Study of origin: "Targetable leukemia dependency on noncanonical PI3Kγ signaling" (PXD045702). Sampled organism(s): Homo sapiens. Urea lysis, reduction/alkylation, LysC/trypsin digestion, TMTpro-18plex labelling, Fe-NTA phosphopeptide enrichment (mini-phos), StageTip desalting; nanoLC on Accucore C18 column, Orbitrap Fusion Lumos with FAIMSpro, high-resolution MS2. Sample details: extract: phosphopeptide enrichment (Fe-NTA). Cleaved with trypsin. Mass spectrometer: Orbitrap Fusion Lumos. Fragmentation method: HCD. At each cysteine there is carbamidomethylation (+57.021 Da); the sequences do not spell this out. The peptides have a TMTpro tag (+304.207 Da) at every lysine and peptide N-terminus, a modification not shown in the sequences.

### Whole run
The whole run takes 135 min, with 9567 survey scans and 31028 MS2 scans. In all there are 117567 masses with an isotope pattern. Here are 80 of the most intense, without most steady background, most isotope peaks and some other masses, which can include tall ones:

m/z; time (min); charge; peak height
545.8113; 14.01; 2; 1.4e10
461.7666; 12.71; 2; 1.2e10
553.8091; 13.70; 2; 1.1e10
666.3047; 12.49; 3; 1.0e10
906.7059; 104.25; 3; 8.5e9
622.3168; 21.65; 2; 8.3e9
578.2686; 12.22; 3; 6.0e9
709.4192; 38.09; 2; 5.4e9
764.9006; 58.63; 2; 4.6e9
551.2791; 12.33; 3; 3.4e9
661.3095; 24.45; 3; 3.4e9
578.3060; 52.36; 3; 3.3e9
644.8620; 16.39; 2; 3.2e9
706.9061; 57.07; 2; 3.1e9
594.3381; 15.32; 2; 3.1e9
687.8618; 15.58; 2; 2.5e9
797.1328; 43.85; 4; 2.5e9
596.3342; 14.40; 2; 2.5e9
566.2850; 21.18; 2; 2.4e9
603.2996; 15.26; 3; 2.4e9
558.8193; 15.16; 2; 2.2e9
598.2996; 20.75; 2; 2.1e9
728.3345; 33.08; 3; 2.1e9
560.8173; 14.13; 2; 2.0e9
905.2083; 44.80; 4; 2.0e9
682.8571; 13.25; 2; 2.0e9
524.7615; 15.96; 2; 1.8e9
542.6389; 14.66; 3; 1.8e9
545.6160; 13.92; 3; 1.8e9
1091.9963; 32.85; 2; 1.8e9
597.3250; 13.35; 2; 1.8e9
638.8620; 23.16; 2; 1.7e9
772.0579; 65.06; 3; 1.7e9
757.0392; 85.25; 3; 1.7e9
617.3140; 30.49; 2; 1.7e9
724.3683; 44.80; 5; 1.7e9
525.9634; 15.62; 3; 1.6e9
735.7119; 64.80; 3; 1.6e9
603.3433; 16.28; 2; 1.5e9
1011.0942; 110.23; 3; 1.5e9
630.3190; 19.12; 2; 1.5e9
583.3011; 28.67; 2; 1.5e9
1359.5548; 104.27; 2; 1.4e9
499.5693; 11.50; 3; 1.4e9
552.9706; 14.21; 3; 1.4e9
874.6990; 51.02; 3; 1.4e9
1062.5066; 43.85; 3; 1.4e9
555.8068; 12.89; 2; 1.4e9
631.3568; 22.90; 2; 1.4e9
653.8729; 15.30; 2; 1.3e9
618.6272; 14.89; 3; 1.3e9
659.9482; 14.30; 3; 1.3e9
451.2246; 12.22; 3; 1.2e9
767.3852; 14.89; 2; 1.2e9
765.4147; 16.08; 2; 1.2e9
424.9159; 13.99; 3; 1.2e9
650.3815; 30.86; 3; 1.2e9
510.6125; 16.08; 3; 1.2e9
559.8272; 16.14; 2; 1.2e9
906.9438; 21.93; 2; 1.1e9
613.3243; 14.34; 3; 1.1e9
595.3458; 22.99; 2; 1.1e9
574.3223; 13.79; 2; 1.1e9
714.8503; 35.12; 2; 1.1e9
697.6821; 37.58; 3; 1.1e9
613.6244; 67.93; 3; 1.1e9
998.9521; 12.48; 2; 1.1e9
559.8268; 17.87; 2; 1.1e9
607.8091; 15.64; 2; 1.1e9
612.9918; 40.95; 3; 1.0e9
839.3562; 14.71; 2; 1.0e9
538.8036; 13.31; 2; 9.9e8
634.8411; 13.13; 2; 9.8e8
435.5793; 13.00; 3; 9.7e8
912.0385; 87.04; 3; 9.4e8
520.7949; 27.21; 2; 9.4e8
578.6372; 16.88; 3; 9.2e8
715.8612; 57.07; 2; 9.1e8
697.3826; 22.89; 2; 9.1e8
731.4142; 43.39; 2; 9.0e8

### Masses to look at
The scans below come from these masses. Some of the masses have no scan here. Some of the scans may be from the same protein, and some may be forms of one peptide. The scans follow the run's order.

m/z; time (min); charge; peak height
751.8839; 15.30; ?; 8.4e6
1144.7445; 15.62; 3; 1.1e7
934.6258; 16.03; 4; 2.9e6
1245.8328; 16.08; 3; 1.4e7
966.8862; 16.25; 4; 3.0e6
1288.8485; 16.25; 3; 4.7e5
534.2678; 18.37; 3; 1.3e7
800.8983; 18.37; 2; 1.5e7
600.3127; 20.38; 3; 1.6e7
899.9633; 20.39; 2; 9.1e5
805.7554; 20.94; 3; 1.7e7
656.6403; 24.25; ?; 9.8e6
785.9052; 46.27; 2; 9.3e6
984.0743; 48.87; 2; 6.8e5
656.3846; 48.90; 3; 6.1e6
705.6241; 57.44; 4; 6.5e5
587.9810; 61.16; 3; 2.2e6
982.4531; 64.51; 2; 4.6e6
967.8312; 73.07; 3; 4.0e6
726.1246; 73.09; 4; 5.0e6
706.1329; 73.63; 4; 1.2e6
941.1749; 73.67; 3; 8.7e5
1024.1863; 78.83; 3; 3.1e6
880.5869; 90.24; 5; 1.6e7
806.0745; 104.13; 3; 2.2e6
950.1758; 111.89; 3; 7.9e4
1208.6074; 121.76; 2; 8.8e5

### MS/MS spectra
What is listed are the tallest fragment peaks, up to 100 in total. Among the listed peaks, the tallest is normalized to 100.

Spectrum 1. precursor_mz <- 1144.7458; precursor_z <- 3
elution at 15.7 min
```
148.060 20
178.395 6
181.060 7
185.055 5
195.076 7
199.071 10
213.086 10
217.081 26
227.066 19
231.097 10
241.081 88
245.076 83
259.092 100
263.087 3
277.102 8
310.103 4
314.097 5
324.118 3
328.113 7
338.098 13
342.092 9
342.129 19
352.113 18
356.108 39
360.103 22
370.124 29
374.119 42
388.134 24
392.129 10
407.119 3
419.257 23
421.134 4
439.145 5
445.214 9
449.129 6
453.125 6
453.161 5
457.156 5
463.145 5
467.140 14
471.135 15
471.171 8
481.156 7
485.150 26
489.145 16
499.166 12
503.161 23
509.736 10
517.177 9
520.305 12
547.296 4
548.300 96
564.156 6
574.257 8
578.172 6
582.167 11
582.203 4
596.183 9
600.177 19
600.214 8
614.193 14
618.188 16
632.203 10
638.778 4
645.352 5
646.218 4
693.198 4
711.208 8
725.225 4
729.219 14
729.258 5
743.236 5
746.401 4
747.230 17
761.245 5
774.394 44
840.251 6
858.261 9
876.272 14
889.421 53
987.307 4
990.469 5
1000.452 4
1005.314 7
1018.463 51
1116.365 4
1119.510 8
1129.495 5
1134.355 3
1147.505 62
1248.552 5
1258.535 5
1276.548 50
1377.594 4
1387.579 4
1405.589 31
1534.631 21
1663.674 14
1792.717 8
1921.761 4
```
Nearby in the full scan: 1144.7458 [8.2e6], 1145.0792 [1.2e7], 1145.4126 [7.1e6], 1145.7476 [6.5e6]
Putative peptide: NEPEDEEEEEEEEDEDEEEEDEDEE
Assignment confidence: high, 99%
Protein: High mobility group protein B2 (HMGB2, P26583)
Labelled peaks: 148.060 (y1), 217.081 (int. ED-CO), 227.066 (int. ED-H2O), 245.076 (int. ED), 259.092 (y2-H2O), 277.102 (y2), 324.118 (int. PED-H2O), 342.092 (int. DED-H2O), 342.129 (int. PED), 360.103 (int. DED), 370.124 (int. EEE-H2O), 374.119 (y3-H2O), 388.134 (int. EEE), 392.129 (y3), 419.257 (b1), 471.171 (int. EPED), 489.145 (int. EDED), 503.161 (y4-H2O), 517.177 (int. EEEE), 520.305 (a2), 548.300 (b2), 600.214 (int. PEDEE), 618.188 (y5-H2O), 645.352 (b3), 729.258 (int. PEDEEE), 746.401 (a4), 747.230 (y6-H2O), 774.394 (b4), 876.272 (y7-H2O), 889.421 (b5), 990.469 (a6), 1000.452 (b6-H2O), 1005.314 (y8-H2O), 1018.463 (b6), 1119.510 (a7), 1129.495 (b7-H2O), 1134.355 (y9-H2O), 1147.505 (b7), 1248.552 (a8), 1258.535 (b8-H2O), 1276.548 (b8), 1377.594 (a9), 1387.579 (b9-H2O), 1405.589 (b9), 1534.631 (b10), 1663.674 (b11), 1792.717 (b12), 1921.761 (b13)

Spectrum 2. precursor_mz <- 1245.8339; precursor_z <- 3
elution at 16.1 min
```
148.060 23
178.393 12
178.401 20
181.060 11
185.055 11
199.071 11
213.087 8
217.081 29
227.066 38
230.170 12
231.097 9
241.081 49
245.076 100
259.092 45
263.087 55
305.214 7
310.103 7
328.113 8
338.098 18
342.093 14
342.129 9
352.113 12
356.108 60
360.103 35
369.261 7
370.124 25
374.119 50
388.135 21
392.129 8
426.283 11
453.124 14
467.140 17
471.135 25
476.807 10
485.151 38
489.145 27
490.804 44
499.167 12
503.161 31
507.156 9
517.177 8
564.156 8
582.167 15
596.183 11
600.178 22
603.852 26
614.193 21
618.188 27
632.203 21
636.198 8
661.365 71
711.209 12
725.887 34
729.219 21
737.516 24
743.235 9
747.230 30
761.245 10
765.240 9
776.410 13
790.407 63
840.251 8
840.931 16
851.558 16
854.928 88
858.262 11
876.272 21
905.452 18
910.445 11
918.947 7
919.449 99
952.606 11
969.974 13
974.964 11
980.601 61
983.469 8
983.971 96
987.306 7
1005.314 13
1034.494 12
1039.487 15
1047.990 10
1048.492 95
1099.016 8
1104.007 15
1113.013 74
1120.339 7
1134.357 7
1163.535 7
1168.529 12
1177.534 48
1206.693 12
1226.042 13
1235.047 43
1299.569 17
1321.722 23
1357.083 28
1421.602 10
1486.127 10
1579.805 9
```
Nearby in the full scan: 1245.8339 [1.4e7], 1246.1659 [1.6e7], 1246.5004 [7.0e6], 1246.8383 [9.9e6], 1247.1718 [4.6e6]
Putative peptide: KNEPEDEEEEEEEEDEDEEEEDEDE
Assignment confidence: high, 99%
Protein: High mobility group protein B2 (HMGB2, P26583)
Labelled peaks: 148.060 (y1), 231.097 (int. EE-CO), 241.081 (int. EE-H2O), 245.076 (y2-H2O), 259.092 (int. EE), 263.087 (y2), 305.214 (tag ion), 342.093 (int. DED-H2O), 342.129 (int. PED), 360.103 (int. DED), 369.261 (b1++), 370.124 (int. EEE-H2O), 374.119 (y3-H2O), 388.135 (int. EEE), 392.129 (y3), 426.283 (b2++), 489.145 (y4-H2O), 490.804 (b3++), 503.161 (int. EDEE), 507.156 (y4), 517.177 (int. EEEE), 603.852 (b5++), 618.188 (y5-H2O), 636.198 (y5), 661.365 (b6++), 725.887 (b7++), 737.516 (b1), 747.230 (y6-H2O), 765.240 (y6), 790.407 (b8++), 851.558 (b2), 854.928 (b9++), 876.272 (y7-H2O), 910.445 (b10-H2O++), 919.449 (b10++), 952.606 (a3), 974.964 (b11-H2O++), 980.601 (b3), 983.971 (b11++), 1005.314 (y8-H2O), 1039.487 (b12-H2O++), 1048.492 (b12++), 1104.007 (b13-H2O++), 1113.013 (b13++), 1120.339 (y9-H2O), 1168.529 (b14-H2O++), 1177.534 (b14++), 1206.693 (b5), 1226.042 (b15-H2O++), 1235.047 (b15++), 1299.569 (b16++), 1321.722 (b6), 1357.083 (b17++), 1421.602 (b18++), 1486.127 (b19++), 1579.805 (b8)

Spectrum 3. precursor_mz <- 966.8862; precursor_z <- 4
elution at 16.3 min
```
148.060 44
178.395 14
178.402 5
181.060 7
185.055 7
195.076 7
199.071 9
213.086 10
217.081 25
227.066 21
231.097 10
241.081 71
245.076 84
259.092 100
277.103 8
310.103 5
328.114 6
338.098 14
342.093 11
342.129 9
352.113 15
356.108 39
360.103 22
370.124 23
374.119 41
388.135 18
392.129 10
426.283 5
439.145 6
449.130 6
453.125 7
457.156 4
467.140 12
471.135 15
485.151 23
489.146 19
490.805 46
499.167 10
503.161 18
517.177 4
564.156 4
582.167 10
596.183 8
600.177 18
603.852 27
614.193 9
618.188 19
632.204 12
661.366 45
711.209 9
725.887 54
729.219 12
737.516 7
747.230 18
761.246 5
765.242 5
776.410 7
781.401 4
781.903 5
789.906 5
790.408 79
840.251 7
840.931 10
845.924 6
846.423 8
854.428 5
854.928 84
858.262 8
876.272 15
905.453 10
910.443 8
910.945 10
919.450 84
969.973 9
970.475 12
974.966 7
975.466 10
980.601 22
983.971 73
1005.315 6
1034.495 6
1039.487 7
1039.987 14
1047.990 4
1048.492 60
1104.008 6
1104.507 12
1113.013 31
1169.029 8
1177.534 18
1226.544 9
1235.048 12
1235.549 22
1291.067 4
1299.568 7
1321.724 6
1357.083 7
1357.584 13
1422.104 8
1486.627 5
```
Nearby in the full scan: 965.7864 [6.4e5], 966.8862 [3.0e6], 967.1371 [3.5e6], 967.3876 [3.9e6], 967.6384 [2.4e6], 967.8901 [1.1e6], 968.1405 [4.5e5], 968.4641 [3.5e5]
Compared with scan 2, the neutral mass is about 129.04 Da heavier. Shared peaks include that scan's b11++, b12++, b13++, b14++, b15++, b16++, b17++ and y1. Shifted by that mass: scan 2's y2 to 392.129 (y3 here), y5 to 765.242 (y6 here).
Putative peptide: KNEPEDEEEEEEEEDEDEEEEDEDEE
Assignment confidence: high, 99%
Protein: High mobility group protein B2 (HMGB2, P26583)
Labelled peaks: 148.060 (y1), 217.081 (int. ED-CO), 227.066 (int. ED-H2O), 245.076 (int. ED), 259.092 (y2-H2O), 277.103 (y2), 342.093 (int. DED-H2O), 342.129 (int. PED), 360.103 (int. DED), 370.124 (int. EEE-H2O), 374.119 (y3-H2O), 388.135 (int. EEE), 392.129 (y3), 426.283 (b2++), 489.146 (int. EDED), 490.805 (b3++), 503.161 (y4-H2O), 517.177 (int. EEEE), 603.852 (b5++), 618.188 (y5-H2O), 661.366 (b6++), 725.887 (b7++), 737.516 (b1), 747.230 (y6-H2O), 765.242 (y6), 781.401 (b8-H2O++), 781.903 (b8-H2O++ iso1), 790.408 (b8++), 845.924 (b9-H2O++), 846.423 (b9-NH3++), 854.928 (b9++), 876.272 (y7-H2O), 910.443 (b10-H2O++), 910.945 (b10-NH3++), 919.450 (b10++), 974.966 (b11-H2O++), 975.466 (b11-NH3++), 980.601 (b3), 983.971 (b11++), 1005.315 (y8-H2O), 1039.487 (b12-H2O++), 1039.987 (b12-NH3++), 1048.492 (b12++), 1104.008 (b13-H2O++), 1104.507 (b13-NH3++), 1113.013 (b13++), 1169.029 (b14-NH3++), 1177.534 (b14++), 1226.544 (b15-NH3++), 1235.048 (b15++), 1235.549 (b15++ iso1), 1291.067 (b16-NH3++), 1299.568 (b16++), 1321.724 (b6), 1357.083 (b17++), 1357.584 (b17++ iso1)

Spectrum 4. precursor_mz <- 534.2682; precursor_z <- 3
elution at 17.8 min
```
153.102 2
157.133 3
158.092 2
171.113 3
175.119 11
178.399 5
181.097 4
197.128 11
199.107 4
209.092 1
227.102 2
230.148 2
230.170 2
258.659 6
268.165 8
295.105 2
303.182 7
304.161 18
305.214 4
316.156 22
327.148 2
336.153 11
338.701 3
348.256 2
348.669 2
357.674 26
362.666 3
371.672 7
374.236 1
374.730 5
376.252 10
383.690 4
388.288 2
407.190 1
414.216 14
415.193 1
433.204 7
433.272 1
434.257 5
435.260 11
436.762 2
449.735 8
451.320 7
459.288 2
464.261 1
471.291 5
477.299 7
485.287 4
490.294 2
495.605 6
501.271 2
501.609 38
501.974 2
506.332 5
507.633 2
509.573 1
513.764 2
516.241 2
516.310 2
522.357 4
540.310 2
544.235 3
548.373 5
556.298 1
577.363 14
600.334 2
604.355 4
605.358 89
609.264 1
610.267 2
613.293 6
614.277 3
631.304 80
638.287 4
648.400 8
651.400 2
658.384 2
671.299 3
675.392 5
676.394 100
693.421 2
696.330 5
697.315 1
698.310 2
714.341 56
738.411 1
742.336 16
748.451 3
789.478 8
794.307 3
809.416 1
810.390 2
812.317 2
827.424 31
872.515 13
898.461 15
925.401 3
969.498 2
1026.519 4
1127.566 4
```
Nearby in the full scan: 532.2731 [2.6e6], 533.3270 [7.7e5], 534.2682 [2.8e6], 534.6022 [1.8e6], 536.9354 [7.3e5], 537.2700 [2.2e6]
Putative peptide: ATGAALT(+79.97)PTEER
Assignment confidence: high, 99%
Protein: Unconventional myosin-IXb (MYO9B, Q13459)
Labelled peaks: 158.092 (y1-NH3), 171.113 (int. PT-CO), 175.119 (y1), 181.097 (int. PT-H2O), 199.107 (int. PT), 295.105 (int. LT(+79.97)), 304.161 (y2), 305.214 (tag ion), 316.156 (y5++), 348.256 (a1), 357.674 (y6-H3PO4++), 376.252 (b1), 414.216 (y7-H3PO4++), 415.193 (y3-H2O), 433.204 (y3), 449.735 (y8-H3PO4++), 459.288 (b2-H2O), 477.299 (b2), 501.609 (precursor-H3PO4+++), 513.764 (y10-H3PO4++), 516.241 (y4-H2O), 516.310 (b3-H2O), 577.363 (a4), 605.358 (b4), 613.293 (y5-H2O), 614.277 (y5-NH3), 631.304 (y5), 648.400 (a5), 658.384 (b5-H2O), 676.394 (b5), 714.341 (y6-H3PO4), 789.478 (b6), 794.307 (y6-H2O), 812.317 (y6), 827.424 (y7-H3PO4), 872.515 (b7-H3PO4), 898.461 (y8-H3PO4), 925.401 (y7), 969.498 (y9-H3PO4), 1026.519 (y10-H3PO4), 1127.566 (y11-H3PO4)

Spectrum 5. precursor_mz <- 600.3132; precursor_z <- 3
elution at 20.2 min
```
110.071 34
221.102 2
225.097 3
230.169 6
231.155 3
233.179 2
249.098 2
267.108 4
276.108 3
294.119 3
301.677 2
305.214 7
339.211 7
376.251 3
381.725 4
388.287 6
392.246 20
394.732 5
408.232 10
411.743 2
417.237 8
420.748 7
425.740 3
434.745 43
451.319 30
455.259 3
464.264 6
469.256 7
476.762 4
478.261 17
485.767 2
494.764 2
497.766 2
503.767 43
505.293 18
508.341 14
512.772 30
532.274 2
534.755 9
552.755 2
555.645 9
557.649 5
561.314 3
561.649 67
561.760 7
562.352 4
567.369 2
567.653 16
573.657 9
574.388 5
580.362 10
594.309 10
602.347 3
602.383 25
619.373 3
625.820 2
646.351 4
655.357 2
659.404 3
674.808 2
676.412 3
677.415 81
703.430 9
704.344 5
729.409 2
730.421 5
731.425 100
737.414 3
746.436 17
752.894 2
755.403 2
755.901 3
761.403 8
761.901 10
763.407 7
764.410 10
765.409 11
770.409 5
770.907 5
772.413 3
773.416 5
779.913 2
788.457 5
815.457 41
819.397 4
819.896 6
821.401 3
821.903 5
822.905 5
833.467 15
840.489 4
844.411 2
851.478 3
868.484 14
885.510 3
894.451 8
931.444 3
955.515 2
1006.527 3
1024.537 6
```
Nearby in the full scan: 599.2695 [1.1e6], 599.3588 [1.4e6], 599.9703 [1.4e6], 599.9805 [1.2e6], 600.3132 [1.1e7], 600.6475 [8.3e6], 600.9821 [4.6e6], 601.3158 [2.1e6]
Putative peptide: SPLEHSS(+79.97)PEK
Assignment confidence: high, 99%
Protein: Unconventional myosin-IXb (MYO9B, Q13459)
Labelled peaks: 110.071 (immonium H), 225.097 (int. HS), 249.098 (int. EH-H2O), 267.108 (int. EH), 305.214 (tag ion), 339.211 (y3++), 392.246 (b1), 417.237 (y5-H3PO4++), 425.740 (b5-H2O++), 434.745 (b5++), 451.319 (y1), 469.256 (b6-H2O++), 478.261 (b6++), 485.767 (y6-H3PO4++), 512.772 (b7-H3PO4++), 534.755 (y6++), 552.755 (b7-H2O++), 561.760 (b7++), 562.352 (y2-H2O), 567.653 (precursor-H3PO4+++), 574.388 (a3), 580.362 (y2), 594.309 (precursor-H2O+++), 602.383 (b3), 625.820 (b9-H3PO4++), 655.357 (y9-H3PO4++), 659.404 (y3-H2O), 674.808 (b9++), 677.415 (y3), 703.430 (a4), 704.344 (y9++), 731.425 (b4), 746.436 (y4-H3PO4), 833.467 (y5-H3PO4), 840.489 (a5), 844.411 (y4), 868.484 (b5), 931.444 (y5), 955.515 (b6), 1024.537 (b7-H3PO4)

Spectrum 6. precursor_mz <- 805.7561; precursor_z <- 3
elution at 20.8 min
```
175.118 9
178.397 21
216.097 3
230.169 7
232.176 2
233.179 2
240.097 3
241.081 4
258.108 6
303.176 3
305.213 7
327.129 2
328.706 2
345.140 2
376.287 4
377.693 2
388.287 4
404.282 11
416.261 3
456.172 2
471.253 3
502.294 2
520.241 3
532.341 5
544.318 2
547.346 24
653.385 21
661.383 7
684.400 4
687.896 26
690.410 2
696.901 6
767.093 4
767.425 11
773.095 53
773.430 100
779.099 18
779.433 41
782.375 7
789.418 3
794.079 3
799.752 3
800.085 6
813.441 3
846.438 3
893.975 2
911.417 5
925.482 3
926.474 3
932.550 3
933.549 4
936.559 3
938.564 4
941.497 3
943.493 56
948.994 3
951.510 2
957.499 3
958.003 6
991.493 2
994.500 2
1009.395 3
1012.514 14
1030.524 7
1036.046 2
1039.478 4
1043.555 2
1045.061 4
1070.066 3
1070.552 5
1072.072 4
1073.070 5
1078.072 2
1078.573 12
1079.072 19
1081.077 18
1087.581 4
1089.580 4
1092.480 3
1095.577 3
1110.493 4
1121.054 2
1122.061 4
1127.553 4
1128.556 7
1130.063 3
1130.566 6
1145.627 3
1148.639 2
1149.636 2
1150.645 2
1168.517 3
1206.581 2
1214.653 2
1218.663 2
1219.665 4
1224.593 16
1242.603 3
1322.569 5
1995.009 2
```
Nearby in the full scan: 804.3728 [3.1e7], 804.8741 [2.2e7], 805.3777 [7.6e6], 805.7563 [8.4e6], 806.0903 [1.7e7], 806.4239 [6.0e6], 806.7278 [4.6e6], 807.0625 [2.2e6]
Putative peptide: VQEKPDS(+79.97)PGGSTQIQR
Assignment confidence: high, 99%
Protein: Unconventional myosin-IXb (MYO9B, Q13459)
Labelled peaks: 175.118 (y1), 303.176 (y2), 305.213 (tag ion), 376.287 (a1), 404.282 (b1), 416.261 (y3), 471.253 (int. TQIQ), 532.341 (b2), 544.318 (y4), 547.346 (b4++), 653.385 (b6++), 661.383 (b3), 687.896 (b7-H3PO4++), 690.410 (int. QEK), 773.095 (precursor-H3PO4+++), 773.430 (precursor-H3PO4+++ iso1), 789.418 (y7), 799.752 (precursor-H2O+++), 800.085 (precursor-NH3+++), 846.438 (y8), 925.482 (y9-H2O), 926.474 (y9-NH3), 943.493 (y9), 951.510 (b13-H3PO4++), 957.499 (y15-H3PO4++), 958.003 (y15-H3PO4++ iso1), 991.493 (b13-H2O++), 1012.514 (y10-H3PO4), 1092.480 (y10-H2O), 1110.493 (y10), 1224.593 (y12-H3PO4), 1322.569 (y12)

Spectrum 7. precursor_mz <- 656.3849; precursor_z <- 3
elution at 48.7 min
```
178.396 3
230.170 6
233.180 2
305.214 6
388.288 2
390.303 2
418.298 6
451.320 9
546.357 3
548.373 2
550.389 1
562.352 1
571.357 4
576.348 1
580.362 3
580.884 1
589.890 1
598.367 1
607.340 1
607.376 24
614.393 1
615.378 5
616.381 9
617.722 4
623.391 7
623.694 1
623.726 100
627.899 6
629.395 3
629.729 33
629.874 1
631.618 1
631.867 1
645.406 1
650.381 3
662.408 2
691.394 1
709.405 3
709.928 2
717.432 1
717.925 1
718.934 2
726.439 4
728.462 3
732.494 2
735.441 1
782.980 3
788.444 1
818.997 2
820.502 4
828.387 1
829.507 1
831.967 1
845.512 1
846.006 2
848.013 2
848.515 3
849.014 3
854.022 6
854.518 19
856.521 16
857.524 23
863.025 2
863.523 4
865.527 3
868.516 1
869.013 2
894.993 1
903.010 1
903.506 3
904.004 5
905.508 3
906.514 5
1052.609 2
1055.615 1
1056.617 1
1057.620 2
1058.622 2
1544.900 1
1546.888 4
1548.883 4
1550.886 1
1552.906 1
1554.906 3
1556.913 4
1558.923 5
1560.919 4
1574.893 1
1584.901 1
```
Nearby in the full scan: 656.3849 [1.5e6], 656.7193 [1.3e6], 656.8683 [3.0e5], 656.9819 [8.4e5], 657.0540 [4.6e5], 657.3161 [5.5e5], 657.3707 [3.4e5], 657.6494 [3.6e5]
Putative peptide: IQS(+79.97)IKEEK
Assignment confidence: fairly high, 95%
Protein: Unconventional myosin-IXb (MYO9B, Q13459) (or a close relative)
Labelled peaks: 305.214 (tag ion), 390.303 (a1), 418.298 (b1), 451.320 (y1), 546.357 (b2), 562.352 (y2-H2O), 571.357 (y4++), 580.362 (y2), 580.884 (b5-H3PO4++), 615.378 (b3-H3PO4), 623.726 (precursor-H3PO4+++), 627.899 (y5++), 629.874 (b5++), 645.406 (b6-H3PO4++), 650.381 (precursor-H2O+++), 662.408 (y6-H3PO4++), 691.394 (y3-H2O), 709.405 (y3), 709.928 (b7-H3PO4++), 726.439 (y7-H3PO4++), 728.462 (b4-H3PO4)

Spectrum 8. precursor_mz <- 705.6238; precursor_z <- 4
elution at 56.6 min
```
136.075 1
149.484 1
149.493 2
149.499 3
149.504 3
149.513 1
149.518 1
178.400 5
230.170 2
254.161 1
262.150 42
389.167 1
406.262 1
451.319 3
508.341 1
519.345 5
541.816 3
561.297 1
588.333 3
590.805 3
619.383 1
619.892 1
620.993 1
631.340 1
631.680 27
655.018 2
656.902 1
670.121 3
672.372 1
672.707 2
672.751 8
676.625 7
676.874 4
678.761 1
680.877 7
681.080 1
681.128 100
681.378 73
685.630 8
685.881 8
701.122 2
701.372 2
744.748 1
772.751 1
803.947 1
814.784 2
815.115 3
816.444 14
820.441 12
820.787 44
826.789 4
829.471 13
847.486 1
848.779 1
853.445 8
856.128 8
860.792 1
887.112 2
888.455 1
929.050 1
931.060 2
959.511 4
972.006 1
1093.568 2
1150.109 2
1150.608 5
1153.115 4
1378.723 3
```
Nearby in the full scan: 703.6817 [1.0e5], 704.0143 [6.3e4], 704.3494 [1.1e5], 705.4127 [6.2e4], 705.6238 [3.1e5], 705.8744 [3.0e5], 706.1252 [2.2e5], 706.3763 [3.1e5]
Putative peptide: TLPSGS(+79.97)PRPGQLERPTSLALDSR
Assignment confidence: medium, 70%
Lower-ranked matches: TLPS(+79.97)GSPRPGQLERPTSLALDSR (very low, 15%)
The site of the modification is ambiguous.
Protein: Unconventional myosin-IXb (MYO9B, Q13459)
Labelled peaks (best match): 254.161 (int. PR), 262.150 (y2), 406.262 (b1), 519.345 (b2), 541.816 (b8-H3PO4++), 561.297 (y5), 590.805 (b8++), 620.993 (b14+++), 631.680 (y17+++), 681.128 (precursor-H3PO4++++), 681.378 (precursor-H3PO4++++ iso1), 701.122 (precursor-H2O++++), 701.372 (precursor-NH3++++), 803.947 (b13-H3PO4++), 820.441 (y15++), 829.471 (b6-H3PO4), 853.445 (b21+++), 959.511 (y9)

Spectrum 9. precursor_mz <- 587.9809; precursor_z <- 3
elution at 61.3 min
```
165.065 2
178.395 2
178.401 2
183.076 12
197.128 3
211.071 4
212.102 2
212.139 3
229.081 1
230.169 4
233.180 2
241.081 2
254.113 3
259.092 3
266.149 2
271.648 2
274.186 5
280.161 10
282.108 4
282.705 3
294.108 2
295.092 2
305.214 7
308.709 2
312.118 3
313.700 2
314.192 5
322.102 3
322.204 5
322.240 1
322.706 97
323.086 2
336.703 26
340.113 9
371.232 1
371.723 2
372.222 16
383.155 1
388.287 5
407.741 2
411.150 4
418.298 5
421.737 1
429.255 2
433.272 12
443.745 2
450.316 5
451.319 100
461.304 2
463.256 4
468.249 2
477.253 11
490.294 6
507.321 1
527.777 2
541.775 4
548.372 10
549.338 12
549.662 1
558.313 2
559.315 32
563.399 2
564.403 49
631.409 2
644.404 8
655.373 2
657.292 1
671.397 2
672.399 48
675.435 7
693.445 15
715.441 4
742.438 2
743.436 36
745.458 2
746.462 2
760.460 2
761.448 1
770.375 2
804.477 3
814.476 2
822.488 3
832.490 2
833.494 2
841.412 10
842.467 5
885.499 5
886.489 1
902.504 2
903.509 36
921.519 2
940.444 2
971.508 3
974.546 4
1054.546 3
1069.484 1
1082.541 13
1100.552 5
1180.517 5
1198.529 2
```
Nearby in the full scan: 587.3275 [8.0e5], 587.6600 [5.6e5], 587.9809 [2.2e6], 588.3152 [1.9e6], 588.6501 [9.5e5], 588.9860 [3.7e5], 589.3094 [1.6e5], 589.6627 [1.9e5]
Putative peptide: GAGS(+79.97)IAGASASPK
Assignment confidence: medium, 80%
Lower-ranked matches: GAGS(+79.97)IAAGSASPK (very low, 10%)
The order of two neighbouring residues is in doubt.
Protein: Desmoplakin (DSP, P15924), if the peptide is right
Labelled peaks (best match): 305.214 (tag ion), 433.272 (b2), 451.319 (y1), 490.294 (b3), 548.372 (y2), 559.315 (b4-H3PO4), 657.292 (b4), 672.399 (b5-H3PO4), 743.436 (b6-H3PO4), 770.375 (b5), 841.412 (b6)

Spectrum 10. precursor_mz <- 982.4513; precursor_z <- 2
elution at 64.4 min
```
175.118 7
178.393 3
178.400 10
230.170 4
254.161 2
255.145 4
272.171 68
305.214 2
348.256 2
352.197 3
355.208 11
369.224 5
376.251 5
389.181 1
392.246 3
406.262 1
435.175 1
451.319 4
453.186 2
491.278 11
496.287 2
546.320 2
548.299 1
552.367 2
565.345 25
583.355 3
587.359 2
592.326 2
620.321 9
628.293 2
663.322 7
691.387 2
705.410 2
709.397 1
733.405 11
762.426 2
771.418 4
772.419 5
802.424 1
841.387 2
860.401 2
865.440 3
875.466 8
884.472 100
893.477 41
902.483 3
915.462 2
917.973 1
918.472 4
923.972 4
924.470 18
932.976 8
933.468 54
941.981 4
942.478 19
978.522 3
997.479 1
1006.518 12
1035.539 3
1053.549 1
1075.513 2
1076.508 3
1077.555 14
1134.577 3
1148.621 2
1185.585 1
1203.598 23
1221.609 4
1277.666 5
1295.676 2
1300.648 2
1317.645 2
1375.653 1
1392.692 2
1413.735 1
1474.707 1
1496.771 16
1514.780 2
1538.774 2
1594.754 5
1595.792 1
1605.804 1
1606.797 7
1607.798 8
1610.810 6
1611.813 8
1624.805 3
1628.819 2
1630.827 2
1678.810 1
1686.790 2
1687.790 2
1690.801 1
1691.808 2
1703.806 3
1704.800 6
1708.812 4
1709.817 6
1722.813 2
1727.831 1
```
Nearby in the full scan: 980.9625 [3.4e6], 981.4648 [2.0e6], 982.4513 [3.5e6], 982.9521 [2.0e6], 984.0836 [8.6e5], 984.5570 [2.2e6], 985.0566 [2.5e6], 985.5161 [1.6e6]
Putative peptide: ADEICIAGS(+79.97)PLT(+79.97)PR
Assignment confidence: high, 99%
Protein: Retinoblastoma-like protein 2 (RBL2, Q08999)
Labelled peaks: 175.118 (y1), 254.161 (y2-H2O), 255.145 (y2-NH3), 272.171 (y2), 305.214 (tag ion), 348.256 (a1), 355.208 (y3-H3PO4), 376.251 (b1), 435.175 (y3-H2O), 453.186 (y3), 491.278 (b2), 565.345 (y5-H3PO4), 592.326 (a3), 620.321 (b3), 663.322 (y5), 705.410 (a4), 733.405 (b4), 860.401 (y8-H3PO4), 933.468 (precursor-H3PO4++), 978.522 (a6), 1006.518 (b6), 1077.555 (b7), 1134.577 (b8), 1203.598 (b9-H3PO4), 1300.648 (b10-H3PO4), 1375.653 (y12-H3PO4), 1413.735 (b11-H3PO4), 1594.754 (b12-H3PO4), 1691.808 (b13-H3PO4)

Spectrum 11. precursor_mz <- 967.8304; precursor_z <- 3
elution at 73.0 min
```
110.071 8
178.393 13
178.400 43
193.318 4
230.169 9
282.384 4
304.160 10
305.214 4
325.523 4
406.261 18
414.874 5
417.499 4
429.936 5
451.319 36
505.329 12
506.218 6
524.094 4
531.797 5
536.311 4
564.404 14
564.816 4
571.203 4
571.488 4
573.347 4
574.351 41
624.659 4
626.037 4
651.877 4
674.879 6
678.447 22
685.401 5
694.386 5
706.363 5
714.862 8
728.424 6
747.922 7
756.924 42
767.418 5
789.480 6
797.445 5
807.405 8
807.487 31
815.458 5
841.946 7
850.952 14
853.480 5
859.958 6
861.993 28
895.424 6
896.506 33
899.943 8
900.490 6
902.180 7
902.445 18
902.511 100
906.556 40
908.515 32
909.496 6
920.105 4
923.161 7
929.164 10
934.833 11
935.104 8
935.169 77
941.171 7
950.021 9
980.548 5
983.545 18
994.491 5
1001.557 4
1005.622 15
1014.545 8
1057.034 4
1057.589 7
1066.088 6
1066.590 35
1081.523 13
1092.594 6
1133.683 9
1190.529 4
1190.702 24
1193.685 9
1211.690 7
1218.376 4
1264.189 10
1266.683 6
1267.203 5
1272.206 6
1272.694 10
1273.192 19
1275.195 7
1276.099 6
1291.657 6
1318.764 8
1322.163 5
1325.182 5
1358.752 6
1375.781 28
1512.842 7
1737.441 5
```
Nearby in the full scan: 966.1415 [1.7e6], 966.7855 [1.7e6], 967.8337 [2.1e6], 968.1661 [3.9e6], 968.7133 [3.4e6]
Putative peptide: TVS(+79.97)PGSVS(+79.97)PIHGQGQVVENLK
Assignment confidence: high, 98%
Protein: Intersectin-2 (ITSN2, Q9NZM3)
Labelled peaks: 110.071 (immonium H), 305.214 (tag ion), 406.261 (b1), 451.319 (y1), 505.329 (b2), 564.404 (y2), 574.351 (b3-H3PO4), 678.447 (y3), 714.862 (b11-H3PO4++), 728.424 (b5-H3PO4), 747.922 (y11-H2O++), 756.924 (y11++), 789.480 (y4-H2O), 807.405 (b13-H3PO4++), 807.487 (y4), 815.458 (b6-H3PO4), 853.480 (y13-NH3++), 861.993 (y13++), 895.424 (b6-H2O), 896.506 (y14-H3PO4++), 899.943 (b15-H3PO4++), 906.556 (y5), 935.169 (precursor-H3PO4+++), 994.491 (b7-H2O), 1005.622 (y6), 1066.590 (y18-H3PO4++), 1081.523 (b8-H3PO4), 1133.683 (y7), 1190.702 (y8), 1291.657 (b10-H3PO4), 1318.764 (y9), 1358.752 (y10-NH3), 1375.781 (y10), 1512.842 (y11)

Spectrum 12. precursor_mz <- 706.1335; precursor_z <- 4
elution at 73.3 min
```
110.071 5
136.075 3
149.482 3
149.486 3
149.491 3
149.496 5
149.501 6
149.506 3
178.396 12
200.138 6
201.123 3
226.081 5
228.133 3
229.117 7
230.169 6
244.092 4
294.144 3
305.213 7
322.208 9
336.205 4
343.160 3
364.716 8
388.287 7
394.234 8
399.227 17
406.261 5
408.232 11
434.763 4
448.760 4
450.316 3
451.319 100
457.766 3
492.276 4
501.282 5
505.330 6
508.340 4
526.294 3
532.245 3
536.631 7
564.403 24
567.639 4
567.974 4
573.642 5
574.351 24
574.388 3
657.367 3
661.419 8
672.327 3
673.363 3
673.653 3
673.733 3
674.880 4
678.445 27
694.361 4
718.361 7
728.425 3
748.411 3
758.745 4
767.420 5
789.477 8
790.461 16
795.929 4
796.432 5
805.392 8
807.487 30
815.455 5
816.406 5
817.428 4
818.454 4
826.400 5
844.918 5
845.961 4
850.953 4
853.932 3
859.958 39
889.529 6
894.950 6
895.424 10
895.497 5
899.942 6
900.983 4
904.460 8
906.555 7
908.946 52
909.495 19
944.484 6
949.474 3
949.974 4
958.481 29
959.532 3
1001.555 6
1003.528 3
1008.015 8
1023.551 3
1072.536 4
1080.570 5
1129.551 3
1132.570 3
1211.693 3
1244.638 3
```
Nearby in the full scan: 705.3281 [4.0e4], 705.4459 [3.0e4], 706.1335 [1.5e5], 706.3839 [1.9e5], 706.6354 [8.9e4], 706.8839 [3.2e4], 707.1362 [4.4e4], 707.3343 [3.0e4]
Relative to scan 11, the neutral mass is about 79.96 Da lighter. Shared peaks include scan 11's b1, b2, y1, y2, y3, y4 and y5.
Putative peptide: TVS(+79.97)PGSVSPIHGQGQVVENLK
Assignment confidence: high, 99%
Protein: Intersectin-2 (ITSN2, Q9NZM3)
Labelled peaks: 110.071 (immonium H), 200.138 (int. QV-CO), 201.123 (int. VE-CO), 226.081 (int. EN-H2O), 228.133 (int. QV), 229.117 (int. VE), 244.092 (int. EN), 305.213 (tag ion), 343.160 (int. VEN), 406.261 (b1), 451.319 (y1), 505.330 (b2), 564.403 (y2), 574.351 (b3-H3PO4), 661.419 (y3-NH3), 672.327 (b3), 674.880 (b11-H3PO4++), 678.445 (y3), 728.425 (b5-H3PO4), 748.411 (y11-NH3++), 767.420 (b13-H3PO4++), 789.477 (y4-H2O), 790.461 (y4-NH3), 795.929 (b14-H3PO4++), 796.432 (b14-H3PO4++ iso1), 807.487 (y4), 815.455 (b6-H3PO4), 816.406 (b13++), 826.400 (b5), 844.918 (b14++), 859.958 (b15-H3PO4++), 889.529 (y5-NH3), 895.424 (b6-H2O), 899.942 (b15-H2O++), 906.555 (y5), 908.946 (b15++), 909.495 (b16-H3PO4++), 949.474 (b16-H2O++), 949.974 (b16-NH3++), 958.481 (b16++), 1001.555 (b8-H3PO4), 1008.015 (b17++), 1023.551 (b18-H3PO4++), 1072.536 (b18++), 1080.570 (b19-H3PO4++), 1129.551 (b19++), 1211.693 (b10-H3PO4)

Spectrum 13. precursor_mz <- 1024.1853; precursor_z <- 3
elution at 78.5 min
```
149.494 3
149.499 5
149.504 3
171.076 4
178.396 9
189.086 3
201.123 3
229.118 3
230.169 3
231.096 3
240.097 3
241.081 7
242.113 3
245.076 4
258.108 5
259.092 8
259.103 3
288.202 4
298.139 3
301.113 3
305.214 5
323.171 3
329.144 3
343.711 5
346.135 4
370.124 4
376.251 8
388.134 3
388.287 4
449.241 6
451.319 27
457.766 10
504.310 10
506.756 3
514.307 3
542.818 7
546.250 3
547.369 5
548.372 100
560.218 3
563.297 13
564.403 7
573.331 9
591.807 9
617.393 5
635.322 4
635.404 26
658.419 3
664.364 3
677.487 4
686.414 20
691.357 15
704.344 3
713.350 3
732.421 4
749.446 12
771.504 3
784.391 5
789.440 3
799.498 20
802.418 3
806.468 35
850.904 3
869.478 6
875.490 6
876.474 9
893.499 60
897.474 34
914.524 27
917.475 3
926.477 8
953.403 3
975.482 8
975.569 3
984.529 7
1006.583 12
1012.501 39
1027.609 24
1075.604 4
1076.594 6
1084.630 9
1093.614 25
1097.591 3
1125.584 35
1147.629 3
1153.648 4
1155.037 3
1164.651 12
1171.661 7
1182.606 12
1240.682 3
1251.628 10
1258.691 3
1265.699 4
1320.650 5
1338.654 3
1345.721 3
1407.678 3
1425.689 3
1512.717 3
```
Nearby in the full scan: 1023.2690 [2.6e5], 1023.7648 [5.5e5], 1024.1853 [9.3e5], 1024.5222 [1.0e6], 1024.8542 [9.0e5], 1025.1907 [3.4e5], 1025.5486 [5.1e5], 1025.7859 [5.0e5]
Putative peptide: AQS(+79.97)LIDLGSSSSTSSTASLSGNSPK
Assignment confidence: high, 99%
Protein: Intersectin-2 (ITSN2, Q9NZM3)
Labelled peaks: 171.076 (int. ST-H2O), 189.086 (int. ST), 201.123 (int. SL), 229.118 (int. ID), 259.103 (int. SGN), 305.214 (tag ion), 346.135 (int. SGNS), 376.251 (b1), 451.319 (y1), 504.310 (b2), 548.372 (y2), 573.331 (b3-H3PO4), 617.393 (y3-H2O), 635.404 (y3), 686.414 (b4-H3PO4), 732.421 (y4-NH3), 749.446 (y4), 784.391 (b4), 789.440 (y5-NH3), 799.498 (b5-H3PO4), 806.468 (y5), 869.478 (a5), 875.490 (y6-H2O), 876.474 (y6-NH3), 893.499 (y6), 897.474 (b5), 914.524 (b6-H3PO4), 1006.583 (y7), 1012.501 (b6), 1027.609 (b7-H3PO4), 1075.604 (y8-H2O), 1076.594 (y8-NH3), 1084.630 (b8-H3PO4), 1093.614 (y8), 1097.591 (a7), 1125.584 (b7), 1147.629 (y9-NH3), 1164.651 (y9), 1171.661 (b9-H3PO4), 1182.606 (b8), 1251.628 (b9-H2O), 1258.691 (b10-H3PO4), 1265.699 (y10), 1338.654 (b10-H2O), 1345.721 (b11-H3PO4), 1425.689 (b11-H2O), 1512.717 (b12-H2O)

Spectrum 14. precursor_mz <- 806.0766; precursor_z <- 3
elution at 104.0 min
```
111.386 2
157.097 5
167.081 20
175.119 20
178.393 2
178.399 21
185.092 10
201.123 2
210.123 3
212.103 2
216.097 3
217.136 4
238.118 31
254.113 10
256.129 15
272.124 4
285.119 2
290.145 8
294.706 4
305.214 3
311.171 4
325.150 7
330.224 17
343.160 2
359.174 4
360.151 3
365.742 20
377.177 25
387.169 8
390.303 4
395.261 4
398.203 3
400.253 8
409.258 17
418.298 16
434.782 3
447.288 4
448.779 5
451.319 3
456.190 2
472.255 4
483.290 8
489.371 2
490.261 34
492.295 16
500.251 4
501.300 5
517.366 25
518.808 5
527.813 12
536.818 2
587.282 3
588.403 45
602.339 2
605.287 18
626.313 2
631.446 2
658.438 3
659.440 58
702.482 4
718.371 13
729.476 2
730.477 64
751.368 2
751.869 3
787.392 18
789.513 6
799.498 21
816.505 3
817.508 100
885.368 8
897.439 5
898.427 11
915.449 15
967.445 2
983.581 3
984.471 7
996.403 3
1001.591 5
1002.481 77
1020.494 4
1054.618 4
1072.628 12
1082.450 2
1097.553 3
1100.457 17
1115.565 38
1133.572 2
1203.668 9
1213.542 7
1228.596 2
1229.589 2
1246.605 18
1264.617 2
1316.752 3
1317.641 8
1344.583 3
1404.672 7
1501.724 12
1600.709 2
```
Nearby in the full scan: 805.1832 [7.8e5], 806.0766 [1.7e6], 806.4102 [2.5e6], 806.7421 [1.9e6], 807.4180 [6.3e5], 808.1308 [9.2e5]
Putative peptide: LVAAASPSAMLSQS(+79.97)LDLSDR
Assignment confidence: high, 99%
Protein: Unconventional myosin-IXb (MYO9B, Q13459)
Labelled peaks: 157.097 (int. SP-CO), 167.081 (int. SP-H2O), 175.119 (y1), 185.092 (int. SP), 201.123 (int. LS), 216.097 (int. SQ), 238.118 (int. ASP-H2O), 254.113 (int. SPS-H2O), 256.129 (int. ASP), 272.124 (int. SPS), 290.145 (y2), 305.214 (tag ion), 343.160 (int. ASPS), 360.151 (y3-NH3), 377.177 (y3), 387.169 (int. PSAM), 390.303 (a1), 418.298 (b1), 472.255 (y4-H2O), 489.371 (a2), 490.261 (y4), 500.251 (int. PSAML), 517.366 (b2), 587.282 (y5-H2O), 588.403 (b3), 605.287 (y5), 631.446 (a4), 659.440 (b4), 702.482 (a5), 718.371 (y6), 730.477 (b5), 751.368 (y14-H3PO4++), 751.869 (y14-H3PO4++ iso1), 787.392 (y7-H3PO4), 789.513 (a6), 799.498 (b6-H2O), 817.508 (b6), 885.368 (y7), 915.449 (y8-H3PO4), 983.581 (b8-H2O), 996.403 (y8-NH3), 1001.591 (b8), 1002.481 (y9-H3PO4), 1054.618 (b9-H2O), 1072.628 (b9), 1082.450 (y9-H2O), 1100.457 (y9), 1115.565 (y10-H3PO4), 1203.668 (b10), 1213.542 (y10), 1246.605 (y11-H3PO4), 1316.752 (b11), 1317.641 (y12-H3PO4), 1344.583 (y11), 1404.672 (y13-H3PO4), 1501.724 (y14-H3PO4)

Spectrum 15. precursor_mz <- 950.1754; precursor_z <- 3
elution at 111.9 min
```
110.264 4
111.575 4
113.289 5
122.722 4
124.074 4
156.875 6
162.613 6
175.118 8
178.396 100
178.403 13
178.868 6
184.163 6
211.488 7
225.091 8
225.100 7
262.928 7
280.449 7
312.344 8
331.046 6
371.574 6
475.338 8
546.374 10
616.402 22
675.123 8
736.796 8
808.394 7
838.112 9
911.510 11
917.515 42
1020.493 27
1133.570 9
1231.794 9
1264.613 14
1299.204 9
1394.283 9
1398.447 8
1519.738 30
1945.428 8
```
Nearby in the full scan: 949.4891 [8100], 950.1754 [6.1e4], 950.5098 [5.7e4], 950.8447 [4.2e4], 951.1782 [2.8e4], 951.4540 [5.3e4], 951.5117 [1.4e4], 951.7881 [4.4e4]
Putative peptide: KLVAAAS(+79.97)PSAMLSQSLDLSDR
Assignment confidence: fairly high, 90%
Protein: Unconventional myosin-IXb (MYO9B, Q13459)
Labelled peaks: 175.118 (y1), 475.338 (b3++), 546.374 (b5++), 616.402 (b7-H3PO4++), 917.515 (precursor-H3PO4+++), 1020.493 (y9), 1133.570 (y10), 1231.794 (b7-H3PO4), 1264.613 (y11), 1519.738 (y14)

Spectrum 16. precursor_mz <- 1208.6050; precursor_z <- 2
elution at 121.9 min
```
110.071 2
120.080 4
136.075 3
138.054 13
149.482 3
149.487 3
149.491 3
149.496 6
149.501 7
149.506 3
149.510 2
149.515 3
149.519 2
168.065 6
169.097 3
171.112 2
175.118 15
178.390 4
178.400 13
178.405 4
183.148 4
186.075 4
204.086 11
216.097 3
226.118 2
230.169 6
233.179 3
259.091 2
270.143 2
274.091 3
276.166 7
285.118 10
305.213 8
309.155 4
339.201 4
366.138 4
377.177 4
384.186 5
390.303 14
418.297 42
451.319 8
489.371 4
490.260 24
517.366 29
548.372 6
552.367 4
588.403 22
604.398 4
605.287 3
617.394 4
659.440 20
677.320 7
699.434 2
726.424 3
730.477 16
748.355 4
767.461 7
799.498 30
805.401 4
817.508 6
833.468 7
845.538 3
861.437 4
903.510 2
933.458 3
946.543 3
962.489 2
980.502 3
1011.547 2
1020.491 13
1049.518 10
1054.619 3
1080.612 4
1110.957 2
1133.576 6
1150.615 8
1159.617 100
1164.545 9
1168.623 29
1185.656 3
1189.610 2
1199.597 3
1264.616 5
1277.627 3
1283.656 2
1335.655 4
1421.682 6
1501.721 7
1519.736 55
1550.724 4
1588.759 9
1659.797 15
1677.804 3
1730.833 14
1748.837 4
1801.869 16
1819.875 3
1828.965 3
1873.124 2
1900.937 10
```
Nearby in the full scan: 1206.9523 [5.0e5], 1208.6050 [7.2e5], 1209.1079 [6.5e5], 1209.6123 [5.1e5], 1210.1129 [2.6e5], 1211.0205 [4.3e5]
The same neutral mass as scan 14, at another charge, but 18 min later. A modification may sit on another residue here, which would move the fragments between the two sites. Recurring here: that scan's b2, b3, b4, b5, y1, y3, y4 and y5.
Putative peptide: LVAAAS(+79.97)PSAMLSQSLDLSDR
Assignment confidence: fairly high, 85%
Lower-ranked matches: LVAAASPS(+79.97)AMLSQSLDLSDR (very low, 15%)
The site of the modification is ambiguous.
Protein: Unconventional myosin-IXb (MYO9B, Q13459)
Labelled peaks (best match): 171.112 (int. VA), 175.118 (y1), 216.097 (int. SQ), 305.213 (tag ion), 377.177 (y3), 390.303 (a1), 418.297 (b1), 489.371 (a2), 490.260 (y4), 517.366 (b2), 588.403 (b3), 605.287 (y5), 659.440 (b4), 730.477 (b5), 799.498 (b6-H3PO4), 805.401 (y7), 933.458 (y8), 1020.491 (y9), 1054.619 (b9-H3PO4), 1133.576 (y10), 1159.617 (precursor-H3PO4++), 1185.656 (b10-H3PO4), 1199.597 (precursor-H2O++), 1264.616 (y11), 1335.655 (y12), 1501.721 (y14-H2O), 1519.736 (y14), 1588.759 (y15-H3PO4), 1659.797 (y16-H3PO4), 1730.833 (y17-H3PO4), 1801.869 (y18-H3PO4), 1828.965 (b16-H3PO4), 1900.937 (y19-H3PO4)

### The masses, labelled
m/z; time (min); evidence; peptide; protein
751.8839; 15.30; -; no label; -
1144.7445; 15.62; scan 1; NEPEDEEEEEEEEDEDEEEEDEDEE; HMGB2
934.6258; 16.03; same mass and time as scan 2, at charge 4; KNEPEDEEEEEEEEDEDEEEEDEDE; HMGB2
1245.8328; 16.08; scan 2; KNEPEDEEEEEEEEDEDEEEEDEDE; HMGB2
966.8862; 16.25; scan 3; KNEPEDEEEEEEEEDEDEEEEDEDEE; HMGB2
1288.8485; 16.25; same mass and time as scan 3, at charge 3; KNEPEDEEEEEEEEDEDEEEEDEDEE; HMGB2
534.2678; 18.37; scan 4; ATGAALT(+79.97)PTEER; MYO9B
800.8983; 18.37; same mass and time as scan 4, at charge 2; ATGAALT(+79.97)PTEER; MYO9B
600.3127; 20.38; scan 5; SPLEHSS(+79.97)PEK; MYO9B
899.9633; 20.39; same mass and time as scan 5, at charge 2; SPLEHSS(+79.97)PEK; MYO9B
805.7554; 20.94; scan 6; VQEKPDS(+79.97)PGGSTQIQR; MYO9B
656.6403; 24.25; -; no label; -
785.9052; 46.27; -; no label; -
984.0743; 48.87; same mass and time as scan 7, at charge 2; IQS(+79.97)IKEEK; MYO9B (or a close relative)
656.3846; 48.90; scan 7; IQS(+79.97)IKEEK; MYO9B (or a close relative)
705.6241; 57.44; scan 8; TLPSGS(+79.97)PRPGQLERPTSLALDSR (site uncertain); MYO9B
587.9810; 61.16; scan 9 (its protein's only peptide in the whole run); GAGS(+79.97)IAGASASPK (uncertain); DSP, if the peptide is right (rests on one peptide)
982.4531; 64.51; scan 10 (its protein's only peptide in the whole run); ADEICIAGS(+79.97)PLT(+79.97)PR; RBL2 (rests on one peptide)
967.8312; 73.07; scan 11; TVS(+79.97)PGSVS(+79.97)PIHGQGQVVENLK; ITSN2
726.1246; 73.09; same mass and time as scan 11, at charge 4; TVS(+79.97)PGSVS(+79.97)PIHGQGQVVENLK; ITSN2
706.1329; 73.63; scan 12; TVS(+79.97)PGSVSPIHGQGQVVENLK; ITSN2
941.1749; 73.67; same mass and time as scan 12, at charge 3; TVS(+79.97)PGSVSPIHGQGQVVENLK; ITSN2
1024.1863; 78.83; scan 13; AQS(+79.97)LIDLGSSSSTSSTASLSGNSPK; ITSN2
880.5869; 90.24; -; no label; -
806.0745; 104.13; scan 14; LVAAASPSAMLSQS(+79.97)LDLSDR; MYO9B
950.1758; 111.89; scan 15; KLVAAAS(+79.97)PSAMLSQSLDLSDR; MYO9B
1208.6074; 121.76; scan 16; LVAAAS(+79.97)PSAMLSQSLDLSDR (site uncertain); MYO9B

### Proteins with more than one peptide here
- Scans 1, 2 and 3: 3 peptides of High mobility group protein B2 (HMGB2, P26583). These scans cover residues 184-209 of its 209 residues.
- Scans 4, 5, 6, 7, 8, 14, 15 and 16: 7 peptides of Unconventional myosin-IXb (MYO9B, Q13459). These scans cover residues 1109-1118, 1237-1259, 1284-1299, 1317-1337, 1340-1351 and 1970-1977 of its 2157 residues. 1 of the peptides could also come from a close relative.
- Scans 11, 12 and 13: 2 peptides of Intersectin-2 (ITSN2, Q9NZM3). These scans cover residues 208-232 and 882-902 of its 1697 residues.